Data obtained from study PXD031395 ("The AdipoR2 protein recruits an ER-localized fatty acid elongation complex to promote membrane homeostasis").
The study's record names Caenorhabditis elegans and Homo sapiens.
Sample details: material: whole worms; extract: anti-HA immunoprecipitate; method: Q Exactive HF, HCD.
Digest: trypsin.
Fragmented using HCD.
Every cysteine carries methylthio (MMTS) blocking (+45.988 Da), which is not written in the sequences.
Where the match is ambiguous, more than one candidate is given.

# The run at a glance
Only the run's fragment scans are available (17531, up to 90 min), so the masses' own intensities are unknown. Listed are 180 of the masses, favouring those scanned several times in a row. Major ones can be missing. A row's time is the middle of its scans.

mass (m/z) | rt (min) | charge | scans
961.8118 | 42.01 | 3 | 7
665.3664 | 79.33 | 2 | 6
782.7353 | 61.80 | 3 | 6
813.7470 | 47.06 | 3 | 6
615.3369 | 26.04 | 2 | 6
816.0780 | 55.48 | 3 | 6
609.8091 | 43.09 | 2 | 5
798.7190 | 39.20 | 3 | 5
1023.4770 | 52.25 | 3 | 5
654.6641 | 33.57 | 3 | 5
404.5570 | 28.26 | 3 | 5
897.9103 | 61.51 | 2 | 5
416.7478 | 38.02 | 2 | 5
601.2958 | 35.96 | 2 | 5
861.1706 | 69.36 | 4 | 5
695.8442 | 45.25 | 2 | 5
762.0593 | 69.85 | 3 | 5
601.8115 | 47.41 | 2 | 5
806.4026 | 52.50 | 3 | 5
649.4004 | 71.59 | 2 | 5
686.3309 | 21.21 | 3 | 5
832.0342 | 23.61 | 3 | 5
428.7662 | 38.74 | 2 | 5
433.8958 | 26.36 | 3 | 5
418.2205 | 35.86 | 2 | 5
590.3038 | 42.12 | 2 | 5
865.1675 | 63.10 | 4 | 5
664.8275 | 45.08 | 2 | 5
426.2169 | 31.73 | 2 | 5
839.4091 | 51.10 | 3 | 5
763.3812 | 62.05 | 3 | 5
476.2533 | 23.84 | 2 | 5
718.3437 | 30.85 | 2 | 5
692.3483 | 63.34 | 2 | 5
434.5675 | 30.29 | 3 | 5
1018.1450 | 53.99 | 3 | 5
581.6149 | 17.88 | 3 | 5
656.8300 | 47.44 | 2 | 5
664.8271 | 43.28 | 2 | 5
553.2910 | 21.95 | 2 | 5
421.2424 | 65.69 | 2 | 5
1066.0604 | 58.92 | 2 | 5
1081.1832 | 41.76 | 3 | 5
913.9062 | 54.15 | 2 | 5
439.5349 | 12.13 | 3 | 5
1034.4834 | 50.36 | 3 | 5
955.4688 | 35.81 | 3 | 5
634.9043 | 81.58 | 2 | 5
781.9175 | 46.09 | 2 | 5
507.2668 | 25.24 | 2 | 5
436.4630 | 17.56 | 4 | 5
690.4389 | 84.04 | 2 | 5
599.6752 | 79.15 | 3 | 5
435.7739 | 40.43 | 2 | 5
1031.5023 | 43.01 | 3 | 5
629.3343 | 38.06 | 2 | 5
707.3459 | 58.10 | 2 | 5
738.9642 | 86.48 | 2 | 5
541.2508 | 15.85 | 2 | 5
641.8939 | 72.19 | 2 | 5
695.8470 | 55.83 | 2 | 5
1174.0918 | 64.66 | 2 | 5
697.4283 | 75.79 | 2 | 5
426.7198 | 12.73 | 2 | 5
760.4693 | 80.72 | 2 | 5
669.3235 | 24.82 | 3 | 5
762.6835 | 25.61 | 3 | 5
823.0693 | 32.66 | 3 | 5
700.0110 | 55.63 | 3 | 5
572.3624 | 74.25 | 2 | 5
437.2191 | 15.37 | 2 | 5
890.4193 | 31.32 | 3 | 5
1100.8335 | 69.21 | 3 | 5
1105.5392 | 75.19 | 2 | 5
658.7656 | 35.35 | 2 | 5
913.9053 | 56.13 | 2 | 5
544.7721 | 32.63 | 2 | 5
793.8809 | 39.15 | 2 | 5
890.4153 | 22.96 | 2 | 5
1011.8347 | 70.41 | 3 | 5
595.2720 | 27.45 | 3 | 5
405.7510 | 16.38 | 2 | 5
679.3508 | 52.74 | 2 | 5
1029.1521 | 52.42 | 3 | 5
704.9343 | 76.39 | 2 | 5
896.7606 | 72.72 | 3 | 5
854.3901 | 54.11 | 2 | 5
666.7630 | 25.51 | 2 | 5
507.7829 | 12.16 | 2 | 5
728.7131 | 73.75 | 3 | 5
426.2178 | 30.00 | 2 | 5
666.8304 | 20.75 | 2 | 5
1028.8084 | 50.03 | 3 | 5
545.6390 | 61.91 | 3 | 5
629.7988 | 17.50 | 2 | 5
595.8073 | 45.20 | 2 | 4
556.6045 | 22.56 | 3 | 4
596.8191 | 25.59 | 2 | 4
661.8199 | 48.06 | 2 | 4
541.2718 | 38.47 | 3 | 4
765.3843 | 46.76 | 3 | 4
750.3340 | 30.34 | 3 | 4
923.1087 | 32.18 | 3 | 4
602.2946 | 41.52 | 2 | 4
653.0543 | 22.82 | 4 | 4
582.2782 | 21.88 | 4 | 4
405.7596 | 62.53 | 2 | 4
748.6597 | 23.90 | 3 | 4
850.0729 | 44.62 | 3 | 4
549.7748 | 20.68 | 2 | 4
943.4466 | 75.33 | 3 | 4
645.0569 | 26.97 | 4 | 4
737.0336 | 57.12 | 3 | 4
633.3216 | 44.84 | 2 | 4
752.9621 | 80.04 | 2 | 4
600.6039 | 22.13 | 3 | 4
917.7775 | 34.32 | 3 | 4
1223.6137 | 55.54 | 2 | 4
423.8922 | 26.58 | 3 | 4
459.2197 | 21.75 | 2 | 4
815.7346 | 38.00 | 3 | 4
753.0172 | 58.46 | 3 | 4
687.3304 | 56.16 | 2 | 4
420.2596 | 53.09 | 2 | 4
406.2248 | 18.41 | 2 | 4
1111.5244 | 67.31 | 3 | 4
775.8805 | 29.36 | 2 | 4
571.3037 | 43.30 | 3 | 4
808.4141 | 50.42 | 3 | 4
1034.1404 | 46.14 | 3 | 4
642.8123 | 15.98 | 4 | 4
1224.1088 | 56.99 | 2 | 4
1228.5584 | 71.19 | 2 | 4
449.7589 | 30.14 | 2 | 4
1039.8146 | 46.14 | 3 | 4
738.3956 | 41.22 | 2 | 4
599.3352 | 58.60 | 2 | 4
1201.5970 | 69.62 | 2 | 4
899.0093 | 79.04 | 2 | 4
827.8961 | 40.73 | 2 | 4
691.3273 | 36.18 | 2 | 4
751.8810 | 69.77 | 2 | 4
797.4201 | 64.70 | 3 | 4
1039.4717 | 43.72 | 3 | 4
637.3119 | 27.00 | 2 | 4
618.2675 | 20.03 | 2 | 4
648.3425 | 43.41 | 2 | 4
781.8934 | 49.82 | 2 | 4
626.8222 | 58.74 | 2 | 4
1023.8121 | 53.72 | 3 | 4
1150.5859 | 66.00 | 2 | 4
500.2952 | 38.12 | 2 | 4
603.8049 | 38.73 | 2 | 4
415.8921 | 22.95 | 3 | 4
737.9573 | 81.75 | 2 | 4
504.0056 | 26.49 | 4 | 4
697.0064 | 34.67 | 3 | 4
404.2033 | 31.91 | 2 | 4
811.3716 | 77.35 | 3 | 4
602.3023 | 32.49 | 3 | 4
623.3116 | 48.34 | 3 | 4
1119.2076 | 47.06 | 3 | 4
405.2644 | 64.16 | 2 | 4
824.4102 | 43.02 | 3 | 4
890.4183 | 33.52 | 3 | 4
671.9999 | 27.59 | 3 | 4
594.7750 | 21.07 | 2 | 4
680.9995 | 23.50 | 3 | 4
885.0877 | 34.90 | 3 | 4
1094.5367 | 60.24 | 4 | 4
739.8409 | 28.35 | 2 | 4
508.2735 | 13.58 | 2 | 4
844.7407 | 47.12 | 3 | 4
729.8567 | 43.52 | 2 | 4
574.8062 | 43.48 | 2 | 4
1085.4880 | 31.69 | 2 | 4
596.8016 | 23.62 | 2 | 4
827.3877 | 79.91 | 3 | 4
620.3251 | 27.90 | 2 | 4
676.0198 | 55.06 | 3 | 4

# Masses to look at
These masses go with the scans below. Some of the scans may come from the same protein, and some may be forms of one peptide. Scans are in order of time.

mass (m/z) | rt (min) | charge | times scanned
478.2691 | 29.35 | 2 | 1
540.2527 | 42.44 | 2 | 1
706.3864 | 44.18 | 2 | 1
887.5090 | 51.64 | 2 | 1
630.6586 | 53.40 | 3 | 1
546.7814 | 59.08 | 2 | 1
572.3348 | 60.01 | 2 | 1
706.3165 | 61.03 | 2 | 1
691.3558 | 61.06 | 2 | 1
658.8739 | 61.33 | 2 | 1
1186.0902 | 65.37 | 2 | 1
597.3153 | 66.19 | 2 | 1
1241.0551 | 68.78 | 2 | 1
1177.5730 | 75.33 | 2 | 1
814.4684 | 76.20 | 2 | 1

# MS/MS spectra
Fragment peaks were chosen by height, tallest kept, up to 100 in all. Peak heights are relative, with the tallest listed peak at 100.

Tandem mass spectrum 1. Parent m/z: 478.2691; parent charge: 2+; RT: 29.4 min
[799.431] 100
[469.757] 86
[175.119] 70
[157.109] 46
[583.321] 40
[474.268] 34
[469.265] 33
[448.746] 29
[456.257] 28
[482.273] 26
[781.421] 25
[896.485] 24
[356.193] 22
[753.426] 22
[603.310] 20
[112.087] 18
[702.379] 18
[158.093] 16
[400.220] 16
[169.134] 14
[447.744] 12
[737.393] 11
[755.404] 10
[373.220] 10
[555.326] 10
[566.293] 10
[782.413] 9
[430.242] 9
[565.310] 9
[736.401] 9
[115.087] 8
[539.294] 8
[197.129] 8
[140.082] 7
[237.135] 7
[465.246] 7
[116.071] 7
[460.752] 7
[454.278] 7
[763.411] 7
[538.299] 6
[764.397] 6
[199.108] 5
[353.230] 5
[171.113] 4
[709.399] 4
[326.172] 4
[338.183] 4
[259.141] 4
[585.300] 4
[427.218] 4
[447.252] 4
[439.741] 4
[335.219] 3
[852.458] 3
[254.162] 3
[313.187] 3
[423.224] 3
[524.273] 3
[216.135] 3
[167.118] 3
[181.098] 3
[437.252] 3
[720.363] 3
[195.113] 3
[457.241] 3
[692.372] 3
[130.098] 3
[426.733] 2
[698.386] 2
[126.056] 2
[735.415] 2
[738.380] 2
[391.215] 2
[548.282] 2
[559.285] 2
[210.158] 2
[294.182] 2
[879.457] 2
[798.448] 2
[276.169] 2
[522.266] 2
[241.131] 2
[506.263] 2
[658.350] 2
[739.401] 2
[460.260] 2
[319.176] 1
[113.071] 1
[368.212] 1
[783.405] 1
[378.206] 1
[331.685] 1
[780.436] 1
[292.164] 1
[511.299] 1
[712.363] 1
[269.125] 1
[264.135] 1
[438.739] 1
Explained peaks: 175.119 (y1 +R), 276.169 (y2 +T), 373.220 (y3 +P), 702.379 (y6 +LSE), 799.431 (y7 +P), 400.220 (y7^2), 254.162 (b2 +RP), 454.278 (b4 +LS), 583.321 (b5 +E), 292.164 (b5^2), 781.421 (b7 +PT), 391.215 (b7^2), 157.109 (y1-H2O), 158.093 (y1-NH3), 259.141 (y2-NH3), 356.193 (y3-NH3), 782.413 (y7-NH3), 237.135 (b2-NH3), 437.252 (b4-NH3), 565.310 (b5-H2O), 566.293 (b5-NH3), 331.685 (b6-H2O^2), 763.411 (b7-H2O), 764.397 (b7-NH3), 555.326 (a5), 753.426 (a7), 469.265 (prec-H2O^2), 469.757 (prec-NH3^2), 171.113 (int(PT-CO)), 181.098 (int(PT-H2O)), 199.108 (int(PT)), 427.218 (int(PLSE)), 524.273 (int(PLSEP)), 112.087 (R-NH3 immonium)
Top hit: RPLSEPTR
Confidence: 0.65

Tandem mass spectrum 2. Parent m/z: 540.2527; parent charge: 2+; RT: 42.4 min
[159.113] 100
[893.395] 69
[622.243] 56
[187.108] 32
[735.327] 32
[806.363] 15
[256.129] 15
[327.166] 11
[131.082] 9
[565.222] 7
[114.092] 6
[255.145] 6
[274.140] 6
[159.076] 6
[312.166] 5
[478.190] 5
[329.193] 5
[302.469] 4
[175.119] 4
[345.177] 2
Explained peaks: 175.119 (y1 +R), 329.193 (y3 +GP), 478.190 (y4 +C), 565.222 (y5 +S), 622.243 (y6 +G), 735.327 (y7 +L), 806.363 (y8 +A), 893.395 (y9 +S), 187.108 (b2 +SV), 274.140 (b3 +S), 345.177 (b4 +A), 255.145 (y2-NH3), 312.166 (y3-NH3), 256.129 (b3-H2O), 327.166 (b4-H2O), 159.113 (a2), 131.082 (int(SA-CO)), 159.076 (int(SA))
Top hit: SVSALGSCGPR
Confidence: 0.99

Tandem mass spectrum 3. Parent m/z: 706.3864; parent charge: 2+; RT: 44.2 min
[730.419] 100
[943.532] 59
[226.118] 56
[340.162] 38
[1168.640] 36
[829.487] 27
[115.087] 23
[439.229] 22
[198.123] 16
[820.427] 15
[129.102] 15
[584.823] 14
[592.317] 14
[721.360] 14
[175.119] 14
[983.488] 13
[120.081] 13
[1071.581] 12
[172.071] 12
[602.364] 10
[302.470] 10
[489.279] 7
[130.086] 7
Explained peaks: 175.119 (y1 +R), 489.279 (y4 +TVN), 602.364 (y5 +L), 730.419 (y7 +GA), 829.487 (y8 +V), 943.532 (y9 +N), 1071.581 (y10 +Q), 1168.640 (y11 +P), 584.823 (y11^2), 226.118 (b3-H2O), 721.360 (b8-H2O), 340.162 (int(PQN)), 439.229 (int(VPQN))
Top hit: SGVPQNVGALTVNR
Confidence: 0.99

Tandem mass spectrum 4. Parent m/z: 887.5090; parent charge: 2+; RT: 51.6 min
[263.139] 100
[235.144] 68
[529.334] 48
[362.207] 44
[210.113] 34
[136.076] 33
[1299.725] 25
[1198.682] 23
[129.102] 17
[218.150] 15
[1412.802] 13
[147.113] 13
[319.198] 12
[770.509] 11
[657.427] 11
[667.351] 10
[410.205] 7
Explained peaks: 147.113 (y1 +K), 218.150 (y2 +A), 319.198 (y3 +T), 529.334 (y5 +PL), 657.427 (y6 +K), 770.509 (y7 +L), 1198.682 (y11), 1299.725 (y12 +T), 1412.802 (y13 +L), 263.139 (b2 +YV), 362.207 (b3 +V), 129.102 (y1-H2O), 235.144 (a2), 136.076 (Y immonium)
Top hit: YVVLTGNQELKPLTAK
Confidence: 0.99

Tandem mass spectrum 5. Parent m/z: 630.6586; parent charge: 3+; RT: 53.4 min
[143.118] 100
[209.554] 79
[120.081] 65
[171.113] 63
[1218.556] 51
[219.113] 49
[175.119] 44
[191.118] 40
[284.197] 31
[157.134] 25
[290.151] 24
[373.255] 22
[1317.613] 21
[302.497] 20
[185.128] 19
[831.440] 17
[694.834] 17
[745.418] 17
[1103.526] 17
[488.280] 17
Explained peaks: 175.119 (y1 +R), 373.255 (y3 +VV), 488.280 (y4 +D), 745.418 (y6 +EK), 1103.526 (y9 +NDE), 1218.556 (y10 +D), 1317.613 (y11 +V), 694.834 (y12^2 +A), 171.113 (b2 +AV), 284.197 (b3 +I), 143.118 (a2), 157.134 (int(IA-CO)), 185.128 (int(IA)), 191.118 (int(AF-CO)), 219.113 (int(AF)), 290.151 (int(AFA)), 120.081 (F immonium)
Top hit: AVIAFAVDNDEEKDVVR
Confidence: 0.99

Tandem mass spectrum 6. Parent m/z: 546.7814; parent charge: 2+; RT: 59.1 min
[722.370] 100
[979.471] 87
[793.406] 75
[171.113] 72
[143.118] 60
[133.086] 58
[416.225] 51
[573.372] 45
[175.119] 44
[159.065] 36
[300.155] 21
Explained peaks: 175.119 (y1 +R), 573.372 (y5), 722.370 (y6 +C), 793.406 (y7 +A), 979.471 (y9 +GE), 171.113 (b2 +LG), 300.155 (b3 +E), 143.118 (a2)
Top hit: LGEACSVVLR
Confidence: 0.99

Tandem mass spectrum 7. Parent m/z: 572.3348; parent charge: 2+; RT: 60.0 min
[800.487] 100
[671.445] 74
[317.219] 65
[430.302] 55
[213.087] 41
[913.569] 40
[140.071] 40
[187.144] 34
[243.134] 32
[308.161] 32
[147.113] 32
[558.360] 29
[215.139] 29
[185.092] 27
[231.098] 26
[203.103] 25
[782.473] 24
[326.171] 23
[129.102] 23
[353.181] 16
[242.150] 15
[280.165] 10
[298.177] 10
Explained peaks: 147.113 (y1 +K), 317.219 (y3 +GL), 430.302 (y4 +I), 558.360 (y5 +Q), 671.445 (y6 +L), 800.487 (y7 +E), 913.569 (y8 +I), 231.098 (b2 +ET), 129.102 (y1-H2O), 782.473 (y7-H2O), 213.087 (b2-H2O), 326.171 (b3-H2O), 203.103 (a2), 187.144 (int(TI-CO)), 215.139 (int(TI)), 242.150 (int(LQ)), 243.134 (int(IE))
Top hit: ETIELQIGLK
Confidence: 0.99

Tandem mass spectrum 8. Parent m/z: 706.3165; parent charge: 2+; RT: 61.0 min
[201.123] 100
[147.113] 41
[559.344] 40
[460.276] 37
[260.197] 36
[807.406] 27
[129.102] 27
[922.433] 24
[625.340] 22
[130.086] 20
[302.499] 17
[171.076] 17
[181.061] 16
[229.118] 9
Explained peaks: 147.113 (y1 +K), 260.197 (y2 +I), 460.276 (y4 +AE), 559.344 (y5 +V), 807.406 (y7 +CV), 922.433 (y8 +D), 229.118 (b2 +DL), 129.102 (y1-H2O), 130.086 (y1-NH3), 201.123 (a2)
Top hit: DLNM[+15.9949]DCVVAEIK
Confidence: 0.99

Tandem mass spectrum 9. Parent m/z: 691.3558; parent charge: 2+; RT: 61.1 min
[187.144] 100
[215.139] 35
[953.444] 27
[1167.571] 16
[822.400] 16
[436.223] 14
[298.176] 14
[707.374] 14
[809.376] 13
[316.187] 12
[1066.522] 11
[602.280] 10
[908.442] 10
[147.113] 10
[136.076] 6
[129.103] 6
Explained peaks: 147.113 (y1 +K), 436.223 (y4 +GMT), 707.374 (y7 +TGI), 822.400 (y8 +D), 953.444 (y9 +M), 1066.522 (y10 +I), 1167.571 (y11 +T), 215.139 (b2 +TL), 316.187 (b3 +T), 129.103 (y1-H2O), 298.176 (b3-H2O), 187.144 (a2)
Top hit: TLTIMDTGIGMTK
Confidence: 0.99

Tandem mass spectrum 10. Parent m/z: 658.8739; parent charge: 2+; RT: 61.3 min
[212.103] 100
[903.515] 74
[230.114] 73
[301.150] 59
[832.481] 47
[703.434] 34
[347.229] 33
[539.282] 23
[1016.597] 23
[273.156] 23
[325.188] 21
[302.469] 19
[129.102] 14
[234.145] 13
Explained peaks: 234.145 (y2 +SK), 347.229 (y3 +I), 703.434 (y7), 832.481 (y8 +E), 903.515 (y9 +A), 1016.597 (y10 +L), 230.114 (b3 +ASA), 301.150 (b4 +A), 129.102 (y1-H2O), 212.103 (b3-H2O), 273.156 (a4)
Top hit: ASAALAEAATIISK
Confidence: 0.99

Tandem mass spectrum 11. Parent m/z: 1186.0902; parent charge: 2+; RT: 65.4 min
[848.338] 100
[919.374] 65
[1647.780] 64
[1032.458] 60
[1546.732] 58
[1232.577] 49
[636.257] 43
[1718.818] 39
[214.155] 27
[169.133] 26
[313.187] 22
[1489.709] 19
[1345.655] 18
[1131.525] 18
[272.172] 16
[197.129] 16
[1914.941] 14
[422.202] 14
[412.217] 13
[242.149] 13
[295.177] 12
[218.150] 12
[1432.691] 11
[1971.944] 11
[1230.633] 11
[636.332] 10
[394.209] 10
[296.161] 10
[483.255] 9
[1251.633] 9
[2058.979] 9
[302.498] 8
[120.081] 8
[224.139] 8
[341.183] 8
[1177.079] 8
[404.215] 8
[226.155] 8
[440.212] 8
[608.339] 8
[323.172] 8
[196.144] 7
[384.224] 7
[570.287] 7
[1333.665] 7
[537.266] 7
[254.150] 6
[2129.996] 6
Explained peaks: 272.172 (y2 +PR), 636.257 (y5 +SCQ), 848.338 (y7 +PD), 919.374 (y8 +A), 1032.458 (y9 +L), 1131.525 (y10 +V), 1232.577 (y11 +T), 1345.655 (y12 +I), 1432.691 (y13 +S), 1489.709 (y14 +G), 1546.732 (y15 +G), 1647.780 (y16 +T), 1718.818 (y17 +A), 1914.941 (y19 +PV), 2058.979 (y21 +SG), 242.149 (b2 +QI), 313.187 (b3 +A), 1971.944 (b21), 224.139 (b2-H2O), 295.177 (b3-H2O), 296.161 (b3-NH3), 440.212 (b5-NH3), 537.266 (b6-NH3), 636.332 (b7-NH3), 214.155 (a2), 1177.079 (prec-H2O^2), 169.133 (int(PV-CO)), 197.129 (int(PV)), 254.150 (int(GPV)), 341.183 (int(SGPV)), 483.255 (int(PVATGG))
Top hit: QIASGPVATGGSITVLAPDSCQPR
Confidence: 0.99

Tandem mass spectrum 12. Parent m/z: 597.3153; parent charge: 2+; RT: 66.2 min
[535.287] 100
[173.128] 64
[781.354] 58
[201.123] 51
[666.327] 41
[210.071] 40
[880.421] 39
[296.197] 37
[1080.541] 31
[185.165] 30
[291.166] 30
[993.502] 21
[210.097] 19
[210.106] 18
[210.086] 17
Explained peaks: 291.166 (y3 +GSK), 535.287 (y5 +PF), 666.327 (y6 +M), 781.354 (y7 +D), 880.421 (y8 +V), 993.502 (y9 +L), 1080.541 (y10 +S), 201.123 (b2 +IS), 296.197 (b3-H2O), 173.128 (a2)
Top hit: ISLVDMPFGSK
Confidence: 0.99

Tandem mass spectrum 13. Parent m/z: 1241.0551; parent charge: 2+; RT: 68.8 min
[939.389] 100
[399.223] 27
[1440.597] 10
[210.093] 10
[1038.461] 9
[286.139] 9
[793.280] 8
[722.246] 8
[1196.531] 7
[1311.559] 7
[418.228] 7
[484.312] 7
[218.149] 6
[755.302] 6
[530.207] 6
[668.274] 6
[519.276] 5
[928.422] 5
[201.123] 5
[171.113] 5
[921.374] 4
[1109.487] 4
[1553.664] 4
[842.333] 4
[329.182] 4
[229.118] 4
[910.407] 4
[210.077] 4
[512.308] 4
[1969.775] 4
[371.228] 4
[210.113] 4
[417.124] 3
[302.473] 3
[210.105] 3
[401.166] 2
Explained peaks: 218.149 (y2 +AK), 418.228 (y4 +AE), 519.276 (y5 +T), 668.274 (y6 +C), 755.302 (y7 +S), 842.333 (y8 +S), 939.389 (y9 +P), 1038.461 (y10 +V), 1109.487 (y11 +A), 1196.531 (y12 +S), 1311.559 (y13 +D), 1440.597 (y14 +E), 1553.664 (y15 +I), 1969.775 (y19), 171.113 (b2 +LG), 399.223 (b4 +LD), 512.308 (b5 +I), 928.422 (b9), 201.123 (y2-NH3), 329.182 (y3-H2O), 921.374 (y9-H2O), 910.407 (b9-H2O), 371.228 (a4), 484.312 (a5), 229.118 (int(LD)), 286.139 (int(GLD)), 401.166 (int(DIGD)), 417.124 (int(GDDE))
Top hit: LGLDIGDDEIEDSAVPSSCTAEAK
Confidence: 0.99

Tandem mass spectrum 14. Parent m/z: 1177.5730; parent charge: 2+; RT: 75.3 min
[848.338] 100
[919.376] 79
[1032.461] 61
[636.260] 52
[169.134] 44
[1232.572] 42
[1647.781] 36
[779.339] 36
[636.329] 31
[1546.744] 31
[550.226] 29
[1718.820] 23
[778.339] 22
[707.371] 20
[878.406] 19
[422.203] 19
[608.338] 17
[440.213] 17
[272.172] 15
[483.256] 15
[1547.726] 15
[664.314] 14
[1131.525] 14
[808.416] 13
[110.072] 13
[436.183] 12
Against scan 11, the neutral mass is about 17.03 Da lighter. Shared peaks include that scan's y7, y8, y9, y10, y11, y15, y16 and y17.
Explained peaks: 272.172 (y2 +PR), 636.260 (y5 +SCQ), 848.338 (y7 +PD), 919.376 (y8 +A), 1032.461 (y9 +L), 1131.525 (y10 +V), 1232.572 (y11 +T), 1546.744 (y15), 1647.781 (y16 +T), 1718.820 (y17 +A), 440.213 (b5), 636.329 (b7 +PV), 707.371 (b8 +A), 808.416 (b9 +T), 422.203 (b5-H2O), 608.338 (a7), 483.256 (int(PVATGG))
Top hit: [-17.0265]-QIASGPVATGGSITVLAPDSCQPR
Confidence: 0.90

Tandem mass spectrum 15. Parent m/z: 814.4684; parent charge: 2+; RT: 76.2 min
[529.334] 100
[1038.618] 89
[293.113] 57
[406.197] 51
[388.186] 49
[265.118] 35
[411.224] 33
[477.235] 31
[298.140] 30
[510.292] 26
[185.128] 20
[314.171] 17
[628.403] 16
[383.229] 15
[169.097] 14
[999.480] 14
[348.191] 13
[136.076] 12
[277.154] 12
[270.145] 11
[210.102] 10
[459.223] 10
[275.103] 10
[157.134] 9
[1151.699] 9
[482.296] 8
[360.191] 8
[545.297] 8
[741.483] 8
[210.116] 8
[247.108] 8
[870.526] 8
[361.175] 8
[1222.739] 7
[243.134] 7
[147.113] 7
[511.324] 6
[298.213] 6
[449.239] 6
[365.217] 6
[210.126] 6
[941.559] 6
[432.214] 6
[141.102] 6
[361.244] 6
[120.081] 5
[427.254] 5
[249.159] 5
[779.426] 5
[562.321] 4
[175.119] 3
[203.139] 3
Explained peaks: 147.113 (y1 +K), 361.244 (y3 +TI), 529.334 (y5 +PA), 628.403 (y6 +V), 741.483 (y7 +I), 870.526 (y8 +E), 941.559 (y9 +A), 1038.618 (y10 +P), 1151.699 (y11 +L), 1222.739 (y12 +A), 293.113 (b2 +EY), 406.197 (b3 +L), 477.235 (b4 +A), 511.324 (y5-H2O), 427.254 (y8-NH3^2), 275.103 (b2-H2O), 388.186 (b3-H2O), 459.223 (b4-H2O), 265.118 (a2), 449.239 (a4), 141.102 (int(PA-CO)), 157.134 (int(LA-CO)), 169.097 (int(PA)), 185.128 (int(LA)), 243.134 (int(EI)), 249.159 (int(YL-CO)), 270.145 (int(PAT)), 277.154 (int(YL)), 298.140 (int(PAE)), 298.213 (int(LAL)), 314.171 (int(AEI)), 348.191 (int(YLA)), 383.229 (int(PATI)), 411.224 (int(LPAE)), 510.292 (int(PAEIV)), 136.076 (Y immonium)
Top hit: EYLALPAEIVPATIK
Confidence: 0.99

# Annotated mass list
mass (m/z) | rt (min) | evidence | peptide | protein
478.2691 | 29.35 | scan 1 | RPLSEPTR (uncertain) | -
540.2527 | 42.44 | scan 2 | SVSALGSCGPR | -
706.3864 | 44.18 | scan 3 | SGVPQNVGALTVNR | acaa-2
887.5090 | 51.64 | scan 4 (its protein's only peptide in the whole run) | YVVLTGNQELKPLTAK | aqp-2 (rests on one peptide)
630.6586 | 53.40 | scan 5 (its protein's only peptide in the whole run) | AVIAFAVDNDEEKDVVR | imb-3 (rests on one peptide)
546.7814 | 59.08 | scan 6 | LGEACSVVLR | cct-2
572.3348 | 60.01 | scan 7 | ETIELQIGLK | rpl-10a
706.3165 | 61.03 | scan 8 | DLNM[+15.9949]DCVVAEIK | -
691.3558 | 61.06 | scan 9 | TLTIMDTGIGMTK | hsp-90
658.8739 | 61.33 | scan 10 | ASAALAEAATIISK | sto-1
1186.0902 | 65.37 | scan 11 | QIASGPVATGGSITVLAPDSCQPR | -
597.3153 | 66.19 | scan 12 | ISLVDMPFGSK | lim-9
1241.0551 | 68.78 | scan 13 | LGLDIGDDEIEDSAVPSSCTAEAK | hsp-90
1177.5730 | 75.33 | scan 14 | [-17.0265]-QIASGPVATGGSITVLAPDSCQPR | -
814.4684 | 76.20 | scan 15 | EYLALPAEIVPATIK | rps-10

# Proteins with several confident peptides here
- Scans 9 and 13: 2 peptides of Heat shock protein 90 (hsp-90, Q18688, Caenorhabditis elegans). These scans cover residues 76-88 and 664-687 of its 702 residues.